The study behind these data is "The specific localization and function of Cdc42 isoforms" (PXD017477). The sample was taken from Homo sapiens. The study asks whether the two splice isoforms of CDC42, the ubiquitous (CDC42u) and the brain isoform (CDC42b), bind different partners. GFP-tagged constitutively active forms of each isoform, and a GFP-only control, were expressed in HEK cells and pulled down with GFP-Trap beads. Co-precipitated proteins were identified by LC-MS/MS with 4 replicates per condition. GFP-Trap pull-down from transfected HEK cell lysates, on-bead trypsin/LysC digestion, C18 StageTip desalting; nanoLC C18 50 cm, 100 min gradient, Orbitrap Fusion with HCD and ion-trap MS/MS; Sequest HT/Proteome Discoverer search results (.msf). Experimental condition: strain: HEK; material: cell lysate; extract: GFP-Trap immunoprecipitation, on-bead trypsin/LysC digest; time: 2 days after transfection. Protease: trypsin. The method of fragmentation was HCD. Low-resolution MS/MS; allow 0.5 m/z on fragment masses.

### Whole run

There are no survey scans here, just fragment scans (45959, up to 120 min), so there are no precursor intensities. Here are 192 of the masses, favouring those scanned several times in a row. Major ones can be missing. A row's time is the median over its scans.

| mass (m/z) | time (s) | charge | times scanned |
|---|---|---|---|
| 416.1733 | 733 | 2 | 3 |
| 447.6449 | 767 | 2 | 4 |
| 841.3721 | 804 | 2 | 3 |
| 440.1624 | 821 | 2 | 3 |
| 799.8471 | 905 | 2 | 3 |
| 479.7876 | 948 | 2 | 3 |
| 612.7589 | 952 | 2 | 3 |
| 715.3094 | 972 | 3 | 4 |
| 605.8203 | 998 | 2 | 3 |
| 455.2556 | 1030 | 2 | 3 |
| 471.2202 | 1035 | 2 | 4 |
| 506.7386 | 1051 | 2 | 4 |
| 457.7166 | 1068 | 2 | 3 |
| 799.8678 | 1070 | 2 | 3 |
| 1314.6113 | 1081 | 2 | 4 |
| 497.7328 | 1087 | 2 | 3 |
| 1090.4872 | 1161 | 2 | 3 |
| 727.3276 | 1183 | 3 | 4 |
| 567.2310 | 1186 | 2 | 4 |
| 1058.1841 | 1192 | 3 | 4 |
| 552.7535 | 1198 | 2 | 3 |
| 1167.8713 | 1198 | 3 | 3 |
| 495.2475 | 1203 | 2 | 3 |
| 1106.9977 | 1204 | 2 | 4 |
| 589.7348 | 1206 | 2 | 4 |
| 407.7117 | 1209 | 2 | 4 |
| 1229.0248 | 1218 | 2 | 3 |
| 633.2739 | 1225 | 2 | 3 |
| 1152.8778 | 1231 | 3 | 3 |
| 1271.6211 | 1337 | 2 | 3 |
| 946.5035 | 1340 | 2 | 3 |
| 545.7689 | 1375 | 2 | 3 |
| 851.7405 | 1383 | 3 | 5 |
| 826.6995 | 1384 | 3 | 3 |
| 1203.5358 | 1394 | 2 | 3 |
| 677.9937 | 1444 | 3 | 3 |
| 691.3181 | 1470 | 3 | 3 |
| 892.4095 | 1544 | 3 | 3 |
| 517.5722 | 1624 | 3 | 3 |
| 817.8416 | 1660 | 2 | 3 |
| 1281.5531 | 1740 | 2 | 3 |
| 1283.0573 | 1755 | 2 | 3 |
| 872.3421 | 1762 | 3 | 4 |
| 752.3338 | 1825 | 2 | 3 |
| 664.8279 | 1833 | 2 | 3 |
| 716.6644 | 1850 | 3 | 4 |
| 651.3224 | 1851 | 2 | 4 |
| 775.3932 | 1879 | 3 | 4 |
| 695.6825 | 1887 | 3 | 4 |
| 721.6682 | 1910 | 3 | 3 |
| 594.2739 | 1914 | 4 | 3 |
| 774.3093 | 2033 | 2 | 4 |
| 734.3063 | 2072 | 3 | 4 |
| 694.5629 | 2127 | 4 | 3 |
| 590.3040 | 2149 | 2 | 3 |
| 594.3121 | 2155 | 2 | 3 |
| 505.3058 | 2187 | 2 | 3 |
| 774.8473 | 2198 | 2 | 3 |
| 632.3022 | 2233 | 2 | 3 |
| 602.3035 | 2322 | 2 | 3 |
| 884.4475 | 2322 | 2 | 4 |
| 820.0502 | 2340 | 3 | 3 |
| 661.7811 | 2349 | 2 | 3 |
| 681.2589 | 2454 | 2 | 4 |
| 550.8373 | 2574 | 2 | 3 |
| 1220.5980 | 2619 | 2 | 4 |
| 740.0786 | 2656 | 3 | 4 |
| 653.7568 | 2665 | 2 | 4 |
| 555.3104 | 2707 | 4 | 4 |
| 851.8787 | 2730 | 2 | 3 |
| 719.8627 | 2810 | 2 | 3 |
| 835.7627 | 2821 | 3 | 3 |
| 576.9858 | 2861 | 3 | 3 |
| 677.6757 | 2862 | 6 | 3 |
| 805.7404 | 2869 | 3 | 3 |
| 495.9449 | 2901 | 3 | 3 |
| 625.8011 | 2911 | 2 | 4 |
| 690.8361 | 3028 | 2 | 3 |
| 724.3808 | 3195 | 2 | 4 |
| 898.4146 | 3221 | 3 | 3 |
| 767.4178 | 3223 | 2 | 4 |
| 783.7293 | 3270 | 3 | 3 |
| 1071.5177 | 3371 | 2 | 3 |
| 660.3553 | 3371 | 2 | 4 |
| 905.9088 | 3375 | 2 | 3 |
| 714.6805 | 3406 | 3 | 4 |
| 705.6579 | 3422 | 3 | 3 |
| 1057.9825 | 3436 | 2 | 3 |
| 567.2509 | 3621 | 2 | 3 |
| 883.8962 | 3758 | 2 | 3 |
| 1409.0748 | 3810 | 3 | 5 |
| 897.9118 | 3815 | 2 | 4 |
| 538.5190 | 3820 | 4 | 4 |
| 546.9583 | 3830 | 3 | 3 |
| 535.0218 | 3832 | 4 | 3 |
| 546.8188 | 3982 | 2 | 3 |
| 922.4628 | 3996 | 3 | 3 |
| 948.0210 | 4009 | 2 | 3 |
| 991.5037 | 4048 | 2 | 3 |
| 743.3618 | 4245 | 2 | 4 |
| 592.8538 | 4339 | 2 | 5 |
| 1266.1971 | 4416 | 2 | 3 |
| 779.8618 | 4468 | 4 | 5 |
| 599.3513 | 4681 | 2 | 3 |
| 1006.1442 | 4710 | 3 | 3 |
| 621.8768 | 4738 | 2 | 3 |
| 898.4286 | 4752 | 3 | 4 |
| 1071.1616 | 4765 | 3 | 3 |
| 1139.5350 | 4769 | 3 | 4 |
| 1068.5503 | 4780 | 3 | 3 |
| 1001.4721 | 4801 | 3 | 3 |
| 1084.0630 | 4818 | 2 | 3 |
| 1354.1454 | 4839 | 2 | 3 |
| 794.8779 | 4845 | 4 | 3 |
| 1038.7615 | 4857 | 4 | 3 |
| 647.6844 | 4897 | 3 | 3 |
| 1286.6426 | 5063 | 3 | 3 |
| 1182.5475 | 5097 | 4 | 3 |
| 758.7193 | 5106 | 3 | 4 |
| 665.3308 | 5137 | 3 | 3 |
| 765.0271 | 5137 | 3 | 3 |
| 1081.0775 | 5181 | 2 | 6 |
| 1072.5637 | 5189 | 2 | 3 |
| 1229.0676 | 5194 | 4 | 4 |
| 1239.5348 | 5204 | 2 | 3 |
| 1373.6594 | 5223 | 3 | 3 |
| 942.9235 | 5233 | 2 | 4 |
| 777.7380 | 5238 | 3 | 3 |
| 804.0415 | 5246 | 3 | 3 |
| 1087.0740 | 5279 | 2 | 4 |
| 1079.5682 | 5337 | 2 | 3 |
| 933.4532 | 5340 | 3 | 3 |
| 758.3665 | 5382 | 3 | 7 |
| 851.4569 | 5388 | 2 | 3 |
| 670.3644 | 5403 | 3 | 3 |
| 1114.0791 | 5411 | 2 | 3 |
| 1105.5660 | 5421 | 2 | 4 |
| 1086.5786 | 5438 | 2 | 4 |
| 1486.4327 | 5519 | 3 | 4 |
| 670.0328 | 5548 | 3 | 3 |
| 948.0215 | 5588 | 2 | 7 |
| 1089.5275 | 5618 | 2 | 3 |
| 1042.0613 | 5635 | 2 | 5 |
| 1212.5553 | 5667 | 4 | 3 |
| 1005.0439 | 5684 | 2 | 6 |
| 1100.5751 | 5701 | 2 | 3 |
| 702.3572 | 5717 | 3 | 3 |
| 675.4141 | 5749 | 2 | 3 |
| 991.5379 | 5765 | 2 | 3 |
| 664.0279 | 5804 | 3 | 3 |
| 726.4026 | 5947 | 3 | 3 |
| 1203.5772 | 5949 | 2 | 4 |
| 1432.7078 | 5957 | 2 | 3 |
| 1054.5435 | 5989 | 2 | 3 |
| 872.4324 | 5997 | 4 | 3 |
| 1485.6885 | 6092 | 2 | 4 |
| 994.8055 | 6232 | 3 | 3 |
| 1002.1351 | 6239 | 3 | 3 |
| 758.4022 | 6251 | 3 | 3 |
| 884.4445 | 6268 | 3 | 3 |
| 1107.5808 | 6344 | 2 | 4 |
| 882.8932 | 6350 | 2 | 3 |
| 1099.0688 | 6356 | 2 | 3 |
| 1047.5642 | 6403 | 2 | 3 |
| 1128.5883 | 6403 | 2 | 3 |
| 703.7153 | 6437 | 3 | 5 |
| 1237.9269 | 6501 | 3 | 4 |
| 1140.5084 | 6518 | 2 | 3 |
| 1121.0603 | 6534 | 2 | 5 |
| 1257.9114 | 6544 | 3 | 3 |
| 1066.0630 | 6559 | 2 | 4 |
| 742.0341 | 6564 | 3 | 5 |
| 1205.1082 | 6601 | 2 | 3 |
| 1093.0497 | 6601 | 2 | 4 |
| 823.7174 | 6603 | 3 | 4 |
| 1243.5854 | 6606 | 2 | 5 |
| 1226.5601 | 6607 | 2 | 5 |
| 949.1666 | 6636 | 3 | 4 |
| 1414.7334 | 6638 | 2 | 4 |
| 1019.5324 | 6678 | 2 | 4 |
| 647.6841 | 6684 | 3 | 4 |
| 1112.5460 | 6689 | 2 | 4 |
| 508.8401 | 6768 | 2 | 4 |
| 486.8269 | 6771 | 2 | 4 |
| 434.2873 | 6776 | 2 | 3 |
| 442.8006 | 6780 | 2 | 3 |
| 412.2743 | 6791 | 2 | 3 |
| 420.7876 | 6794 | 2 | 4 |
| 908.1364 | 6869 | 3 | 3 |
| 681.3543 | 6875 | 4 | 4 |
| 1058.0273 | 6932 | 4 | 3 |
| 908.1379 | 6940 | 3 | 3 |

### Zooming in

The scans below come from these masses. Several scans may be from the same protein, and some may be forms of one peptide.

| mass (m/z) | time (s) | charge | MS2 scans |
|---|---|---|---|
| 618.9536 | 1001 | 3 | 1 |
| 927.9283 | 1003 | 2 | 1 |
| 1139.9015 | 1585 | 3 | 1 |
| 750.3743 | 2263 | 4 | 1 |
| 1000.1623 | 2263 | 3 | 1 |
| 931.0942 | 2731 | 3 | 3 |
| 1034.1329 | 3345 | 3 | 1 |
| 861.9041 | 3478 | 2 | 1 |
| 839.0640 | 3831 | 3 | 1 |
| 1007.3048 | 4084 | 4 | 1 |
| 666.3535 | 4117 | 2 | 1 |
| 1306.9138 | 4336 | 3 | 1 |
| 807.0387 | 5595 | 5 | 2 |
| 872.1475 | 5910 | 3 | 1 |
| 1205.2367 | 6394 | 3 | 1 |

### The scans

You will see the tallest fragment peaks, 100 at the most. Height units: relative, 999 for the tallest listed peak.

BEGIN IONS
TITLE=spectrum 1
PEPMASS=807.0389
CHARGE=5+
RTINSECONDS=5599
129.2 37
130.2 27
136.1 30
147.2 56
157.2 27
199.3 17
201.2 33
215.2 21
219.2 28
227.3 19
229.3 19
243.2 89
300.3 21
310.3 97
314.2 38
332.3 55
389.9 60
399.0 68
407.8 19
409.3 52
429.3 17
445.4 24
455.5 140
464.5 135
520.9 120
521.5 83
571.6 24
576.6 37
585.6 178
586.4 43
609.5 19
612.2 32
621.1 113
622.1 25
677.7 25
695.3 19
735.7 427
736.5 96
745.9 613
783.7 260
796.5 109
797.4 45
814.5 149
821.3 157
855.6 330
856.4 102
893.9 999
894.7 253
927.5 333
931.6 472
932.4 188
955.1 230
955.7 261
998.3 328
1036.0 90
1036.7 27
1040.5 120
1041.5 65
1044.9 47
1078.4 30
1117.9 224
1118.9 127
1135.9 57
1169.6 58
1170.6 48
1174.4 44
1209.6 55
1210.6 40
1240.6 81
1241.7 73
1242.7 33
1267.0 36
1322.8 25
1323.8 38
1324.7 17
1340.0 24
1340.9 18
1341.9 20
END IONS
Fragment ions: 147.2 y1 +K; 310.3 y2 +Y; 409.3 y3 +V; 1341.9 y11; 735.7 y12^2 +K; 1117.9 y19^2; 745.9 y19^3; 1174.4 y20^2 +L; 821.3 y21^3 +I; 855.6 y22^3 +C; 1340.0 y23^2 +D; 893.9 y23^3; 931.6 y24^3 +L; 955.1 y25^3 +A; 998.3 y26^3 +E; 1036.0 y27^3 +L; 814.5 b9; 927.5 b10 +L; 464.5 b10^2; 1040.5 b11 +L; 520.9 b11^2; 1169.6 b12 +E; 585.6 b12^2; 1240.6 b13 +A; 621.1 b13^2; 129.2 y1-18; 1323.8 y11-18; 796.5 b9-18; 455.5 b10-18^2; 136.1 immonium Y; 1041.5 b11+i; 1170.6 b12+i; 1241.7 b13+i; 1324.7 y11-18+i
Assignment: KDGNAS[-18.0106]GTTLLEALDCILPPTRPTDKPLRLPLQDVYK - 15%; alternatively KDGNASGT[-18.0106]TLLEALDCILPPTRPTDKPLRLPLQDVYK - 10%; alternatively KD[-18.0106]GNASGTTLLEALDCILPPTRPTDKPLRLPLQDVYK - 5%
These differ only in where the modification sits.
Source protein: Elongation factor 1-alpha 1 (EEF1A1, P68104) (or a close relative), if the peptide is right

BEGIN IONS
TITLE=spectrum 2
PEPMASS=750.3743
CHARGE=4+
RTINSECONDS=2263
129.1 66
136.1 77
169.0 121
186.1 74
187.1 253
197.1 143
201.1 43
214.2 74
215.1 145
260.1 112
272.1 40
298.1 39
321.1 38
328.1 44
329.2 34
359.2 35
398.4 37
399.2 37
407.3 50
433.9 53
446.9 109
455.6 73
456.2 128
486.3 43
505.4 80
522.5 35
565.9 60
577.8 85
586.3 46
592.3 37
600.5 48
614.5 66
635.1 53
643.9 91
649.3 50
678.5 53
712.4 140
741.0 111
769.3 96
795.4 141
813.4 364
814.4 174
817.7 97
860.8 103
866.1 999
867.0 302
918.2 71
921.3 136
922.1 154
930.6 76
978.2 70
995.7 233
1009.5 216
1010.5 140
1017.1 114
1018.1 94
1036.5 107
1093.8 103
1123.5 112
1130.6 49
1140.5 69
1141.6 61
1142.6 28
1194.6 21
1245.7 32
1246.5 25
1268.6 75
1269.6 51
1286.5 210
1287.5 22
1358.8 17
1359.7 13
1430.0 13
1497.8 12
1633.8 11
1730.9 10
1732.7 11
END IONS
Fragment ions: 321.1 y3 +SSK; 649.3 y6 +LNT; 522.5 y9^2 +HKE; 1130.6 y10 +S; 565.9 y10^2; 1245.7 y11 +D; 1358.8 y12 +L; 1633.8 y15 +CTA; 817.7 y15^2; 1730.9 y16 +P; 866.1 y16^2; 577.8 y16^3; 995.7 y18^2 +MQ; 1093.8 y20^2 +PV; 712.4 b7; 813.4 b8 +T; 407.3 b8^2; 456.2 b9^2 +P; 1009.5 b10 +V; 1140.5 b11 +M; 1268.6 b12 +Q; 635.1 b12^2; 795.4 b8-18; 446.9 b9-18^2; 1123.5 b11-17; 921.3 y17-18^2 or y17-17^2; 814.4 b8+i; 1010.5 b10+i; 1141.6 b11+i; 1246.5 y11+i; 1269.6 b12+i; 1359.7 y12+i
Assignment: AANRDLATPVMQPCTALDSHKELNTSSK - 90%
Source protein: Gamma-taxilin (TXLNG, Q9NUQ3)

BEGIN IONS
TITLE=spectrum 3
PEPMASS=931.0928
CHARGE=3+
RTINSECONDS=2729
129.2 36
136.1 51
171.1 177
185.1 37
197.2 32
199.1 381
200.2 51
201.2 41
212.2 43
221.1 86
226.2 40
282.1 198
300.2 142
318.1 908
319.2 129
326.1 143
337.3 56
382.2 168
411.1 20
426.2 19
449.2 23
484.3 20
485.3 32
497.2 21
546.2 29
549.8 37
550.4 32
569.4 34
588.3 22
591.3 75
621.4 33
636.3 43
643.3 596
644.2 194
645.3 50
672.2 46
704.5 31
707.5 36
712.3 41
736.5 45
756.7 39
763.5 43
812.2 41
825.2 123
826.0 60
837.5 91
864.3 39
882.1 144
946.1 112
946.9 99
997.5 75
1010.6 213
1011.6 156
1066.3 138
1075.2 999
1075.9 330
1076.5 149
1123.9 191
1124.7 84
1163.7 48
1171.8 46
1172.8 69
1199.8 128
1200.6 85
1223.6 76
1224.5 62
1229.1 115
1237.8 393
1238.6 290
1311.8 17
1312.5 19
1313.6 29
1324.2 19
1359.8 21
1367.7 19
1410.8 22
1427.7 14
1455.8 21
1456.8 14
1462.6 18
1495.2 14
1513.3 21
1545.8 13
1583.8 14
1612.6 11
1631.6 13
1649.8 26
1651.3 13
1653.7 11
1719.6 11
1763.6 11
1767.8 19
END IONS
Fragment ions: 221.1 y2 +TT; 318.1 y3 +P; 449.2 y4 +M; 546.2 y5 +P; 643.3 y6 +P; 382.2 b4; 550.4 b6 +PA; 621.4 b7 +A; 837.5 b9 +TN[+0.9840]; 997.5 b11 +GC; 549.8 b12^2 +T; 756.7 b17^2; 1649.8 b18 +H; 825.2 b18^2; 882.1 b19^2 +L; 946.1 b20^2 +Q; 1010.6 b21^2 +E; 1075.2 b22^2 +E; 1123.9 b23^2 +P; 1237.8 b25^2 +PM; 300.2 y3-18; 704.5 b8-18; 644.2 y6+i
Assignment: KGPVPAATN[+0.9840]GCTGDANGHLQEEPPMPTT - 90%
Source protein: Inositol-3-phosphate synthase 1 (ISYNA1, Q9NPH2)

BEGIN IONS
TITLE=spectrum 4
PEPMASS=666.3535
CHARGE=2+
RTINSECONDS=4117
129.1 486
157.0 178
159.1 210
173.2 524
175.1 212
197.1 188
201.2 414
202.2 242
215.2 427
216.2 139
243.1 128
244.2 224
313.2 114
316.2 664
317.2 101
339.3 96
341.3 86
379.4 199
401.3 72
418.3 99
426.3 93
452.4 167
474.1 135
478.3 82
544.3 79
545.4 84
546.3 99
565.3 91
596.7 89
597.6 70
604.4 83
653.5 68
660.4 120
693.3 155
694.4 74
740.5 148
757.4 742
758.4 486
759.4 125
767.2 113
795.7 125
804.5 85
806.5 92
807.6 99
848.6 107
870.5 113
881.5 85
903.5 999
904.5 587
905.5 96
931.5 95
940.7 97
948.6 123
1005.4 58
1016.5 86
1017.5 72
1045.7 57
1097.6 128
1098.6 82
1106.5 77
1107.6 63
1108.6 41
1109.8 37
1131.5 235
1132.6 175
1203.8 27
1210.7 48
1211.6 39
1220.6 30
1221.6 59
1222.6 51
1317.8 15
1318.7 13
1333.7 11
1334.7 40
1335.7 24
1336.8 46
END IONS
Fragment ions: 175.1 y1 +R; 478.3 y4 +SLC; 565.3 y5 +S; 693.3 y6 +Q; 806.5 y7 +I; 903.5 y8 +P; 452.4 y8^2; 1016.5 y9 +L; 1131.5 y10 +D; 201.2 b2 +SI; 316.2 b3 +D; 157.0 y1-18; 173.2 a2; 401.3 a4; 694.4 y6+i; 904.5 y8+i; 1132.6 y10+i
Assignment: SIDLPIQSSLCR - 90%
Source protein: Heat shock 70 kDa protein 4L (HSPA4L, O95757)

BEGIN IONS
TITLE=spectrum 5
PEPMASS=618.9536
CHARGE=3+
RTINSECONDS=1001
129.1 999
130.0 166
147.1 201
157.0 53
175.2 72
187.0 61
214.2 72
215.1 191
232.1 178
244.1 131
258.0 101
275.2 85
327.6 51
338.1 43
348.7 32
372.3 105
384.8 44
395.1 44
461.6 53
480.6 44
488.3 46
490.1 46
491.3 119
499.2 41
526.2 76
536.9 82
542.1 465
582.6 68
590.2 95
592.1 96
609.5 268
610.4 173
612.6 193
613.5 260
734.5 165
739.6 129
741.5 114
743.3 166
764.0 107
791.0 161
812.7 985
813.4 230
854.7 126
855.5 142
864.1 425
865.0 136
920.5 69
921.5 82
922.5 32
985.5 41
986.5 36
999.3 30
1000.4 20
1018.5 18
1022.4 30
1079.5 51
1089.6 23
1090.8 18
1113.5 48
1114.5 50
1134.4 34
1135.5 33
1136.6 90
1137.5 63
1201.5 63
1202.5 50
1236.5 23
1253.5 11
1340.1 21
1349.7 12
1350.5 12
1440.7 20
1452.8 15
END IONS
Fragment ions: 147.1 y1 +K; 275.2 y2 +Q; 491.3 y4 +CI; 743.3 y6 +HD; 985.5 y8 +EL; 1114.5 y9 +E; 1201.5 y10 +S; 480.6 y12^3 +TH; 764.0 y13^2 +S; 812.7 y14^2 +P; 542.1 y14^3; 864.1 y15^2 +C; 232.1 b2 +KC; 327.6 b6^2; 999.3 b9 +SEE; 734.5 b13^2; 791.0 b14^2 +I; 129.1 y1-18; 258.0 y2-17; 214.2 b2-18; 215.1 b2-17; 499.2 b5-18; 372.3 y6^2 or y9^3; 854.7 b15^2 or y15-18^2; 1000.4 b9+i; 1202.5 y10+i
Assignment: KCPSTHSEELHDCIQK - 90%
Source protein: Glutamate--cysteine ligase regulatory subunit (GCLM, P48507)

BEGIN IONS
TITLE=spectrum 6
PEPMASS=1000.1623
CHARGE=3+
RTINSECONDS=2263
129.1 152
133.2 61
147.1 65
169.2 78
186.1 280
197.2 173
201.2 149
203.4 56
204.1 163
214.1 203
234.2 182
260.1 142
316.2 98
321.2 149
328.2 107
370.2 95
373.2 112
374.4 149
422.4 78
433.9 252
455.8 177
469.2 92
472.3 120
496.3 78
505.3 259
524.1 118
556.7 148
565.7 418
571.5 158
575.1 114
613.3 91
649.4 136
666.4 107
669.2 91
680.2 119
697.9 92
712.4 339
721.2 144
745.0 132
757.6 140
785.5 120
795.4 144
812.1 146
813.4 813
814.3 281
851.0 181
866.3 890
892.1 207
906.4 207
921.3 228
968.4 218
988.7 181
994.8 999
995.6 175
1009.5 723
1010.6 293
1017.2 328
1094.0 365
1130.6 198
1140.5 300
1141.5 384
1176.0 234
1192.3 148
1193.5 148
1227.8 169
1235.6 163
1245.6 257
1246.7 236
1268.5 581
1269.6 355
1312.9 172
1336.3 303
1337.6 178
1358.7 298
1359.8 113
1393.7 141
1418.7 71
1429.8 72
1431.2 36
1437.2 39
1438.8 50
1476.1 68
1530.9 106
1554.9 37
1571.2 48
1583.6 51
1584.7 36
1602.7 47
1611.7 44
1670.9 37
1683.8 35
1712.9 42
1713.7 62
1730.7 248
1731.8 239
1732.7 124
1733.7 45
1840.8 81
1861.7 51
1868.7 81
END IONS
The same neutral mass as scan 2, at another charge and at about the same time. Shared peaks include scan 2's y6, y10, y10^2, y11, y12, y16, y16^2 and y20^2.
Fragment ions: 147.1 y1 +K; 234.2 y2 +S; 321.2 y3 +S; 422.4 y4 +T; 649.4 y6 +LN; 906.4 y8 +KE; 1130.6 y10 +SH; 565.7 y10^2; 1245.6 y11 +D; 1358.7 y12 +L; 1429.8 y13 +A; 1530.9 y14 +T; 1730.7 y16 +PC; 866.3 y16^2; 1094.0 y20^2; 712.4 b7; 813.4 b8 +T; 455.8 b9^2 +P; 1009.5 b10 +V; 1140.5 b11 +M; 1268.5 b12 +Q; 1868.7 b18; 1176.0 b22^2; 1712.9 y16-18; 1713.7 y16-17; 795.4 b8-18; 812.1 b16-18^2; 613.3 a6; 1337.6 a13; 129.1 y1-18 or b3^2; 785.5 b15^2 or a8; 814.3 b8+i; 1010.6 b10+i; 1246.7 y11+i; 1269.6 b12+i; 1359.8 y12+i; 1731.8 y16+i
Assignment: AANRDLATPVMQPCTALDSHKELNTSSK - 90%
Source protein: Gamma-taxilin (TXLNG, Q9NUQ3)

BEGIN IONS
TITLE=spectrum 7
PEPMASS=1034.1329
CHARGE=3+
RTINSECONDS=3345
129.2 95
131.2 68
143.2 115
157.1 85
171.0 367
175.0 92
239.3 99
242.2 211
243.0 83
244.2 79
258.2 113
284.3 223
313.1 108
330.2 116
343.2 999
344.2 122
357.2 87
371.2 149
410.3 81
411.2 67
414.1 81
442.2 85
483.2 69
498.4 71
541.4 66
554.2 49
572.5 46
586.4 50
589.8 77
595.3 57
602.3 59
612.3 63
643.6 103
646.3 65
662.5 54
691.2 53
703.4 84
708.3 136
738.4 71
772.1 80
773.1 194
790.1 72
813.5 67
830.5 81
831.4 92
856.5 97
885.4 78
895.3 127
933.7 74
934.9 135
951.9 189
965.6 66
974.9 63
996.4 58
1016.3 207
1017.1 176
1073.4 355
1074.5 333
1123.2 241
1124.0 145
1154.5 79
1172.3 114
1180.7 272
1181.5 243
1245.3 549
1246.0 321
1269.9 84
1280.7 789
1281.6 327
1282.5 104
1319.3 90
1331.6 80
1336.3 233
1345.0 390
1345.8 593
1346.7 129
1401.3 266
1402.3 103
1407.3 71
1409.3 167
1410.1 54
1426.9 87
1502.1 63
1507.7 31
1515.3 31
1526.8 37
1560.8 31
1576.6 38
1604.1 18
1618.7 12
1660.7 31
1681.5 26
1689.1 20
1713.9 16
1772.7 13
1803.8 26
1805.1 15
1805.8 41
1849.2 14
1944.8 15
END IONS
Fragment ions: 175.0 y1 +R; 343.2 y3 +PA; 258.2 y5^2 +GD; 586.4 y6 +A; 708.3 y14^2; 773.1 y15^2 +E; 554.2 y16^3 +D; 895.3 y17^2 +E; 1016.3 y19^2 +EL; 1073.4 y20^2 +D; 1123.2 y21^2 +V; 1180.7 y22^2 +D; 1245.3 y23^2 +E; 1280.7 y24^2 +A; 1345.0 y25^2 +E; 1409.3 y26^2 +Q; 171.0 b2 +VA; 284.3 b3 +I; 541.4 b5 +QE; 612.3 b6 +A; 371.2 b7^2 +E; 856.5 b8 +D; 157.1 y1-18; 1336.3 y25-18^2; 595.3 b6-17; 143.2 a2; 643.6 y7 or y13^2; 830.5 y16^2 or y23^3
Assignment: VAIQEAEDVDELEDEEEGAETRGAGDPAR - 99%
Source protein: La-related protein 6 (LARP6, Q9BRS8)

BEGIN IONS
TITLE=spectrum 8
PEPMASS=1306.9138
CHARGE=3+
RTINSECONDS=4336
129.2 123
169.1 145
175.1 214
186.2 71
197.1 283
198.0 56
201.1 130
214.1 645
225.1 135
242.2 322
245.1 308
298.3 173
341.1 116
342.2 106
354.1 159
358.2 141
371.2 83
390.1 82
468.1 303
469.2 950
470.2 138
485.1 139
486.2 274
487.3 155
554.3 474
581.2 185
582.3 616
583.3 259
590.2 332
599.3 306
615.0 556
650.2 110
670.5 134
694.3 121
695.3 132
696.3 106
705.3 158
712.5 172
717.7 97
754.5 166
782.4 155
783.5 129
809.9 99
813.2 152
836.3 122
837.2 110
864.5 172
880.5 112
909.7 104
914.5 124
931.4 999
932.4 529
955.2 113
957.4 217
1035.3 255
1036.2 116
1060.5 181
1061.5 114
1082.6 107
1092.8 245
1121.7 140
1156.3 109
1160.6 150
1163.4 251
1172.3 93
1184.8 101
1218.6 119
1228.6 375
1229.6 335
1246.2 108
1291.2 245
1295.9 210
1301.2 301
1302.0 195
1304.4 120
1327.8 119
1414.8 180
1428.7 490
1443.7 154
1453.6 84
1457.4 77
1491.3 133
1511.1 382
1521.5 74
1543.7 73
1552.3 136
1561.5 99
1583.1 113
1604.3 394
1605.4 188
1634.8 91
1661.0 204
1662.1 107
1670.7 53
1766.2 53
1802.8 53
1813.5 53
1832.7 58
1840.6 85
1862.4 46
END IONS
Fragment ions: 175.1 y1 +R; 390.1 y3 +KS; 590.2 y5 +AE; 705.3 y6 +D; 931.4 y8 +PE; 1060.5 y9 +E; 1228.6 y11 +PA; 615.0 y11^2; 1670.7 y16; 1156.3 y23^2; 1327.8 y26^2 +DNN; 1428.7 y28^2 +CV; 1604.3 y31^2 +STY; 1661.0 y32^2 +L; 242.2 b2 +QL; 371.2 b3 +E; 186.2 b3^2; 486.2 b4 +D; 599.3 b5 +I; 712.5 b6 +L; 245.1 y2-17; 225.1 b2-17; 469.2 b4-17; 581.2 b5-18; 582.3 b5-17; 694.3 b6-18; 695.3 b6-17; 782.4 b7-17; 1832.7 b17-18; 214.1 a2; 1301.2 precursor-18^3; 470.2 b4-17+i; 583.3 b5-17+i; 932.4 y8+i; 1061.5 y9+i; 1229.6 y11+i
Assignment: QLEDILSTYCVDNNQGGPGEDGAQGEPAEPEDAEKSR - 90%
Source protein: Alpha-taxilin (TXLNA, P40222)

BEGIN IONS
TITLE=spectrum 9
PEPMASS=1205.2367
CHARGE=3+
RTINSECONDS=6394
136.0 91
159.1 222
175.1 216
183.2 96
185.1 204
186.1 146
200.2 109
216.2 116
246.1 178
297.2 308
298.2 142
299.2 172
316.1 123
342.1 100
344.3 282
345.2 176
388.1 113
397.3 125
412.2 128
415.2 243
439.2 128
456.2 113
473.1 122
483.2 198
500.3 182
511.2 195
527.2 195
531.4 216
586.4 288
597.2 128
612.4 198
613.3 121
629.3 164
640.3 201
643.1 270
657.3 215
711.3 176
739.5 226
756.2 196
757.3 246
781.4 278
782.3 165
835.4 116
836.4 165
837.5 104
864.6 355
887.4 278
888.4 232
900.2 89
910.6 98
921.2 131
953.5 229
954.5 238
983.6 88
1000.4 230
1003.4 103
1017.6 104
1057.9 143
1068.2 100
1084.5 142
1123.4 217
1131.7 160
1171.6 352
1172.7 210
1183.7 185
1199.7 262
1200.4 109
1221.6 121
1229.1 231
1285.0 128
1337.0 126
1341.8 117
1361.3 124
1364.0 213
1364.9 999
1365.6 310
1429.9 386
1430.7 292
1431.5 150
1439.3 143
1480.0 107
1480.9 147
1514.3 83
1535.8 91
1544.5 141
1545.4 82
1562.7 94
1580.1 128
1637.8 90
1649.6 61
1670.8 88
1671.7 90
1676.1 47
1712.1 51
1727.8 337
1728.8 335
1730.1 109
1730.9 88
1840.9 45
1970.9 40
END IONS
Fragment ions: 175.1 y1 +R; 246.1 y2 +A; 531.4 y4 +WV; 781.4 y6 +HL; 953.5 y8 +GD; 1084.5 y9 +M; 1171.6 y10 +S; 586.4 y10^2; 1341.8 y12 +GI; 1670.8 y15 +PCE; 1727.8 y16 +G; 864.6 y16^2; 1840.9 y17 +I; 921.2 y17^2; 1364.0 y24^2; 1429.9 y25^2 +M; 185.1 b2 +IA; 887.4 b9; 1183.7 b12 +PAQ; 439.2 b5-18; 640.3 b7-17; 1676.1 b31-18^2; 1712.1 b32-17^2; 500.3 a6; 629.3 a7; 657.3 b7 or y18^3; 159.1 immonium W; 782.3 y6+i; 1172.7 y10+i; 1671.7 y15+i; 1728.8 y16+i
Assignment: IAGTNAEVMPAQWEFQIGPCEGISMGDHLWVAR - 90%
Source protein: Glutamine synthetase (GLUL, P15104)

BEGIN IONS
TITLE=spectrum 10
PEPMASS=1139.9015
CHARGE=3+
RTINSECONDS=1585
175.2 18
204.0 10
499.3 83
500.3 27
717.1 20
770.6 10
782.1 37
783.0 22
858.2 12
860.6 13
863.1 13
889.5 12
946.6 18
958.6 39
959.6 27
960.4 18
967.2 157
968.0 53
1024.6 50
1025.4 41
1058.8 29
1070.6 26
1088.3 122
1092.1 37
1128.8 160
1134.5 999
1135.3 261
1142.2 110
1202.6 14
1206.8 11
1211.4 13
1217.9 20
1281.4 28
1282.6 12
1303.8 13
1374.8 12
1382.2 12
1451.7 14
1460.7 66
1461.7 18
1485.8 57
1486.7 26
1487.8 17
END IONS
Fragment ions: 782.1 y15^2; 967.2 y19^2; 1460.7 y30^2; 1088.3 y33^3 +VQD; 499.3 b4; 1485.8 b15; 500.3 b4+i; 1486.7 b15+i
Assignment: RVQDLSAGGQGSLTDSGPERRPEGPGAQAPSSPR - 60%
Source protein: Alpha-taxilin (TXLNA, P40222), if the peptide is right

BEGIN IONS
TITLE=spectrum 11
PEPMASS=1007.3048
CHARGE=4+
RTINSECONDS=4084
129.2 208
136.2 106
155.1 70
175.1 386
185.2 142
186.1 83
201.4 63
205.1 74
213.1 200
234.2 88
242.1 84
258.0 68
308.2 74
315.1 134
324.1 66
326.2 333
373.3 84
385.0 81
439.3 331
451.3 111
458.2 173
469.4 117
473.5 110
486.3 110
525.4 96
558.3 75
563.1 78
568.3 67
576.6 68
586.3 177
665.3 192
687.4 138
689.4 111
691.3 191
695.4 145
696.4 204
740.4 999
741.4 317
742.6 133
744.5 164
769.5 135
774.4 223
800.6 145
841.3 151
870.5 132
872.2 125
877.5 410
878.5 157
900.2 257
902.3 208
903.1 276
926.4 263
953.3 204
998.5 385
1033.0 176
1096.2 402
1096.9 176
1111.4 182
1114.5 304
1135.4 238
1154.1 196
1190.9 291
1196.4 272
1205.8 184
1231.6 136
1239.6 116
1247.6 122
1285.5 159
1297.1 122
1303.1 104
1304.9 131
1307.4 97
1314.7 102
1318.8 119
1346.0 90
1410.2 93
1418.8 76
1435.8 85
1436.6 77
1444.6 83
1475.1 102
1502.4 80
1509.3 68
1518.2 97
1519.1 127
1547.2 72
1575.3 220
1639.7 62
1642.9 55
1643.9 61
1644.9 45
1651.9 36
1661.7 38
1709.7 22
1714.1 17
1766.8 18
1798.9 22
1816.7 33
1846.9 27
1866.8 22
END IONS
Fragment ions: 175.1 y1 +R; 458.2 y4 +PAD; 586.3 y5 +Q; 740.4 y7 +PG; 877.5 y8 +H; 1642.9 y15; 1798.9 y17 +GV; 900.2 y17^2; 1033.0 y19^2 +EH; 689.4 y19^3; 1154.1 y22^2 +GGK; 841.3 y24^3 +IT; 1304.9 y25^2 +S; 1475.1 y29^2; 213.1 b2 +VL; 326.2 b3 +L; 439.3 b4 +L; 696.4 b6 +KE; 1247.6 b11; 1114.5 b21^2; 1297.1 b25^2; 903.1 b26^3 +L; 1410.2 b27^2 +I; 1518.2 b29^2 +SE; 1575.3 b30^2 +I; 1643.9 b31^2 +H; 1096.2 b31^3; 568.3 y5-18; 308.2 b3-18; 1509.3 b29-18^2; 185.2 a2; 741.4 y7+i; 878.5 y8+i
Assignment: VLLLKEDHEGLGISITGGKEHGVPILISEIHPGQPADR picked at isotope +1 - 99%
Source protein: Golgi-associated PDZ and coiled-coil motif-containing protein (GOPC, Q9HD26)

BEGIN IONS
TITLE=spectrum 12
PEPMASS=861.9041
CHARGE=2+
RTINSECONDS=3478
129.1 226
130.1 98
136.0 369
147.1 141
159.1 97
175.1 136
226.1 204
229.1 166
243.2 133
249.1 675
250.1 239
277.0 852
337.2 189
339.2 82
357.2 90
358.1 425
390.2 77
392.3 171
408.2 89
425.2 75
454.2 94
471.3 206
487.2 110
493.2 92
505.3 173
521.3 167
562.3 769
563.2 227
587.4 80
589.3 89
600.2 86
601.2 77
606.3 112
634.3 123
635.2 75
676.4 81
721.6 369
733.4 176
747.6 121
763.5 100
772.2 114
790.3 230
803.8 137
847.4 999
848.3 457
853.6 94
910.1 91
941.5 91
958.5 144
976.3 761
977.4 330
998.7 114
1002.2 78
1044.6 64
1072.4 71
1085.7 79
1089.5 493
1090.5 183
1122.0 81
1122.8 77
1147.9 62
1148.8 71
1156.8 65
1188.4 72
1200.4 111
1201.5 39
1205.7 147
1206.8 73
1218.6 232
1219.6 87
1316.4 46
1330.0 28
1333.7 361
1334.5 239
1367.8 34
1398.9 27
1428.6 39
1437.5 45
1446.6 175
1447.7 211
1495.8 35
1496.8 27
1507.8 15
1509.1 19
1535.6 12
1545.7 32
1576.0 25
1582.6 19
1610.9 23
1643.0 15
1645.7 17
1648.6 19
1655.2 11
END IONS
Fragment ions: 147.1 y1 +K; 250.1 y2 +C; 337.2 y3 +S; 408.2 y4 +A; 562.3 y6 +PG; 676.4 y7 +N; 733.4 y8 +G; 790.3 y9 +G; 847.4 y10 +G; 976.3 y11 +E; 1089.5 y12 +L; 1218.6 y13 +E; 1333.7 y14 +D; 1446.6 y15 +L; 277.0 b2 +LY; 505.3 b4 +LD; 634.3 b5 +E; 129.1 y1-18; 358.1 y8-18^2; 958.5 y11-18; 1072.4 y12-17; 1428.6 y15-18; 487.2 b4-18; 249.1 a2; 606.3 a5; 136.0 immonium Y; 563.2 y6+i; 848.3 y10+i; 977.4 y11+i; 1090.5 y12+i; 1219.6 y13+i; 1334.5 y14+i
Assignment: LYLDELEGGGNPGASCK - 90%
Source protein: Golgi-associated PDZ and coiled-coil motif-containing protein (GOPC, Q9HD26)

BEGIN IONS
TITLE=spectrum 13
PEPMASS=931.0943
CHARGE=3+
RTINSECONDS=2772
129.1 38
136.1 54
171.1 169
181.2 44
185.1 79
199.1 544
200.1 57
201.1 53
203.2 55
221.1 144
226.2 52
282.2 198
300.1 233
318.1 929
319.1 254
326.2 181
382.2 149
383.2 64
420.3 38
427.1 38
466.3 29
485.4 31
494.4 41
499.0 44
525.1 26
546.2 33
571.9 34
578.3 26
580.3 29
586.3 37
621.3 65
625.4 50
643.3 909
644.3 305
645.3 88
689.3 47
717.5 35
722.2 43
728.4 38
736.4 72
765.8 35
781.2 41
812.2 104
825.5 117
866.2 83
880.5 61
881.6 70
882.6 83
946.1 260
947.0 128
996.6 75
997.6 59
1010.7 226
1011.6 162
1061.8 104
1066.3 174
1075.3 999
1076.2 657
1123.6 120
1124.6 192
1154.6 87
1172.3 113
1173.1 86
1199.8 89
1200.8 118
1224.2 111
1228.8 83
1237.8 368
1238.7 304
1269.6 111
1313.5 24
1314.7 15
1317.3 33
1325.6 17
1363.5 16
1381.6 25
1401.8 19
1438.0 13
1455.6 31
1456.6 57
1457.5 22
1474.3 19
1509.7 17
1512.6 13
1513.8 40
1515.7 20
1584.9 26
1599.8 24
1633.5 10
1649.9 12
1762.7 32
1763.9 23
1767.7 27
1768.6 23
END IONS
Same precursor as scan 3. A modification may sit on another residue here, which would move the fragments between the two sites. Shared peaks include scan 3's b21^2, b22^2, b23^2, b25^2, y2, y3, y5 and y6.
Fragment ions: 221.1 y2 +TT; 318.1 y3 +P; 546.2 y5 +PM; 643.3 y6 +P; 382.2 b4; 621.3 b7 +PAA; 722.2 b8 +T; 996.6 b11 +NGC; 499.0 b11^2; 1154.6 b13 +TG; 1269.6 b14 +D; 1455.6 b16 +AN[+0.9840]; 728.4 b16^2; 1512.6 b17 +G; 1762.7 b19 +HL; 946.1 b20^2 +Q; 1010.7 b21^2 +E; 1075.3 b22^2 +E; 1123.6 b23^2 +P; 1172.3 b24^2 +P; 1237.8 b25^2 +M; 203.2 y2-18; 300.1 y3-18; 1124.6 y10-18; 825.5 b18^2 or b25^3; 644.3 y6+i; 997.6 b11+i; 1763.9 b19+i
Assignment: KGPVPAATNGCTGDAN[+0.9840]GHLQEEPPMPTT - 80%
Source protein: Inositol-3-phosphate synthase 1 (ISYNA1, Q9NPH2), if the peptide is right

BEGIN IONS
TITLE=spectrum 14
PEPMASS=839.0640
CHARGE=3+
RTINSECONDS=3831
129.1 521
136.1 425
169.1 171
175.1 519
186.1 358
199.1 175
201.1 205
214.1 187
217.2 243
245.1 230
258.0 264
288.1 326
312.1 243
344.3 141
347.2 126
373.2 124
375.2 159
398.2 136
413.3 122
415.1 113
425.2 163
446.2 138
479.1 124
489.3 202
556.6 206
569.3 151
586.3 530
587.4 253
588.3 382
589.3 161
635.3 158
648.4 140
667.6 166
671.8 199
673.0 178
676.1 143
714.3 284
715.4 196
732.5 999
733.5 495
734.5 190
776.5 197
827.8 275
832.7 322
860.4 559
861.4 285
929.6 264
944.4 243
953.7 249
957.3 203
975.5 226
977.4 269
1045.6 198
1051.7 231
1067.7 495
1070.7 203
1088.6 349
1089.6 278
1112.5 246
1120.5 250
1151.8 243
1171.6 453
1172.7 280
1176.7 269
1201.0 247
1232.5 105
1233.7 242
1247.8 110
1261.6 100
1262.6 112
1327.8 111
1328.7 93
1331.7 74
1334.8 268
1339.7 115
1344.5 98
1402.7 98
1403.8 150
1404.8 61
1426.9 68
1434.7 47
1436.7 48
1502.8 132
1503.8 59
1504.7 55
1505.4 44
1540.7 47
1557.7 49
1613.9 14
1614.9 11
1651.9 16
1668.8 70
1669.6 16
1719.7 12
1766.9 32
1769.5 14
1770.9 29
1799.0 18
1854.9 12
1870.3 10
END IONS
Fragment ions: 175.1 y1 +R; 373.2 y3 +VV; 648.4 y6 +CGD; 860.4 y8 +PD; 975.5 y9 +D; 1112.5 y10 +H; 1557.7 y14; 1201.0 y21^2; 136.1 b2^2 +NR; 1232.5 b10; 1331.7 b11 +V; 1402.7 b12 +A; 827.8 b14^2 +HD; 1540.7 y14-17; 586.3 a5; 929.6 a8; 957.3 b8 or y9-18; 832.7 precursor-18^3; 861.4 y8+i
Assignment: NRDVEETLFQVAHDPDCGDVVR picked at isotope +1 - 60%
Source protein: Phosphatidate cytidylyltransferase, mitochondrial (TAMM41, Q96BW9), if the peptide is right

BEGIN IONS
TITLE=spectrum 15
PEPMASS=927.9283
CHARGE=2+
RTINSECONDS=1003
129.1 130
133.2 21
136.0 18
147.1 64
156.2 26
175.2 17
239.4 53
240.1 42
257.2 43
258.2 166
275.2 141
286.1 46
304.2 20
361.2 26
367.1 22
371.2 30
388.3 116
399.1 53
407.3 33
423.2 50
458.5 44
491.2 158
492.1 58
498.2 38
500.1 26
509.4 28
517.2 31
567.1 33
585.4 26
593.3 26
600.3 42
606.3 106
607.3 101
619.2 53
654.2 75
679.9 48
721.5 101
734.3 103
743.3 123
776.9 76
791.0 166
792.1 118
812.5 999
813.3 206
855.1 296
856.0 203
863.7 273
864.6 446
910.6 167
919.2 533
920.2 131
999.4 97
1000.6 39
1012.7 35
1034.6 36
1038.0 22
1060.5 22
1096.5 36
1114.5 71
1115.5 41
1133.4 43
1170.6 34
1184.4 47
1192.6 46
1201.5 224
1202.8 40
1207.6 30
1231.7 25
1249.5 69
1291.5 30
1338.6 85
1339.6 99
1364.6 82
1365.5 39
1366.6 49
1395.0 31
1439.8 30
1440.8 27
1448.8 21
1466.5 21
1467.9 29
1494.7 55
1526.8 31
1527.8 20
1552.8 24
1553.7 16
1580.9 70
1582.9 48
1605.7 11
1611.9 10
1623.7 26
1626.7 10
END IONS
The same neutral mass as scan 5, at another charge and at about the same time. Recurring here: that scan's b14^2, y1, y2, y4, y6, y9, y10 and y14^2.
Fragment ions: 147.1 y1 +K; 275.2 y2 +Q; 388.3 y3 +I; 491.2 y4 +C; 606.3 y5 +D; 743.3 y6 +H; 1114.5 y9 +EEL; 1201.5 y10 +S; 1338.6 y11 +H; 1526.8 y13 +ST; 1623.7 y14 +P; 812.5 y14^2; 517.2 b5; 654.2 b6 +H; 999.4 b9 +SEE; 1249.5 b11 +LH; 1364.6 b12 +D; 734.3 b13^2 +C; 791.0 b14^2 +I; 129.1 y1-18; 257.2 y2-18; 258.2 y2-17; 371.2 y3-17; 1096.5 y9-18; 1605.7 y14-18; 399.1 b4-17; 500.1 b5-17; 855.1 b15^2 or y15-18^2; 919.2 precursor-18^2; 492.1 y4+i; 1115.5 y9+i; 1365.5 b12+i; 1527.8 y13+i
Assignment: KCPSTHSEELHDCIQK - 90%
Source protein: Glutamate--cysteine ligase regulatory subunit (GCLM, P48507)

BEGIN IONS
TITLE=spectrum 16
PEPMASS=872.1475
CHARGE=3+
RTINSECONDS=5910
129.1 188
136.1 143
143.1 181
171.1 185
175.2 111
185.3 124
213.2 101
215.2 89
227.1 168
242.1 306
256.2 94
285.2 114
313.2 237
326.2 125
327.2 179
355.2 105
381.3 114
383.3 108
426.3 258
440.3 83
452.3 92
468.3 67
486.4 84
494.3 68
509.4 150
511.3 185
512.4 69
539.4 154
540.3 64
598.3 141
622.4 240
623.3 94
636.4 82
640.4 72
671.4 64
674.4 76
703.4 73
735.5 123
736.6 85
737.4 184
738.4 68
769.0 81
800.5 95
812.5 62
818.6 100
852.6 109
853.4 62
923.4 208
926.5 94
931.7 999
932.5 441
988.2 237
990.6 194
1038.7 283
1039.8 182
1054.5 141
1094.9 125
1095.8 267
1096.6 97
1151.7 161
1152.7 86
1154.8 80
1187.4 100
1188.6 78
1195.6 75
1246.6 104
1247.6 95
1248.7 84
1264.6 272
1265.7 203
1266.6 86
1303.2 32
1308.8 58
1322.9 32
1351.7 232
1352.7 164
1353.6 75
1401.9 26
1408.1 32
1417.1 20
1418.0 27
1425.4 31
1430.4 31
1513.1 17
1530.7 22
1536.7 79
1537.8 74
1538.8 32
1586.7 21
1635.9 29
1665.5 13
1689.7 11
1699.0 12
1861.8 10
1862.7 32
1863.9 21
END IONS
Fragment ions: 175.2 y1 +R; 737.4 y6; 852.6 y7 +D; 923.4 y8 +A; 1054.5 y9 +M; 1264.6 y11 +PI; 1351.7 y12 +S; 1536.7 y14 +GK; 769.0 y14^2; 1635.9 y15 +V; 818.6 y15^2; 1861.8 y17 +PE; 931.7 y17^2; 988.2 y18^2 +I; 1038.7 y19^2 +T; 1094.9 y20^2 +L; 1151.7 y21^2 +L; 1187.4 y22^2 +A; 171.1 b2 +AV; 242.1 b3 +A; 313.2 b4 +A; 426.3 b5 +L; 539.4 b6 +L; 640.4 b7 +T; 1246.6 y11-18; 622.4 b7-18; 735.5 b8-18; 143.1 a2; 285.2 a4; 540.3 b6+i; 623.3 b7-18+i; 738.4 y6+i; 853.4 y7+i; 1265.7 y11+i; 1352.7 y12+i; 1537.8 y14+i
Assignment: AVAALLTIPEVGKSPIMADFSSQIR - 99%
Source protein: Cullin-associated NEDD8-dissociated protein 2 (CAND2, O75155)

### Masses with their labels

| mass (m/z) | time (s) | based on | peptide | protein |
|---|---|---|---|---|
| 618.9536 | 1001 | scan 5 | KCPSTHSEELHDCIQK | GCLM |
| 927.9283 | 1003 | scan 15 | KCPSTHSEELHDCIQK | GCLM |
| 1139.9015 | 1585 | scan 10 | RVQDLSAGGQGSLTDSGPERRPEGPGAQAPSSPR (uncertain) | TXLNA, if the peptide is right |
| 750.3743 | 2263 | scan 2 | AANRDLATPVMQPCTALDSHKELNTSSK | TXLNG |
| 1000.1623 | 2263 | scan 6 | AANRDLATPVMQPCTALDSHKELNTSSK | TXLNG |
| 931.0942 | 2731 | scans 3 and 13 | KGPVPAATN[+0.9840]GCTGDANGHLQEEPPMPTT | ISYNA1 |
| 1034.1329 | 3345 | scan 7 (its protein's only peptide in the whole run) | VAIQEAEDVDELEDEEEGAETRGAGDPAR | LARP6 (rests on one peptide) |
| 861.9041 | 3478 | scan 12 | LYLDELEGGGNPGASCK | GOPC |
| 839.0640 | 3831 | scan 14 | NRDVEETLFQVAHDPDCGDVVR picked at isotope +1 (uncertain) | TAMM41, if the peptide is right |
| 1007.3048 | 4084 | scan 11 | VLLLKEDHEGLGISITGGKEHGVPILISEIHPGQPADR picked at isotope +1 | GOPC |
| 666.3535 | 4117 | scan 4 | SIDLPIQSSLCR | HSPA4L |
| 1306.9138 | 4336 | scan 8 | QLEDILSTYCVDNNQGGPGEDGAQGEPAEPEDAEKSR | TXLNA |
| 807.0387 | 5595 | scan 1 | KDGNAS[-18.0106]GTTLLEALDCILPPTRPTDKPLRLPLQDVYK (only a guess) | EEF1A1 (or a close relative), if the peptide is right |
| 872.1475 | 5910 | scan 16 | AVAALLTIPEVGKSPIMADFSSQIR | CAND2 |
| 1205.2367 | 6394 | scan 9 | IAGTNAEVMPAQWEFQIGPCEGISMGDHLWVAR | GLUL |

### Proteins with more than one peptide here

- Scans 11 and 12: 2 peptides of Golgi-associated PDZ and coiled-coil motif-containing protein (GOPC, Q9HD26). These scans cover residues 289-326 and 393-409 of its 462 residues.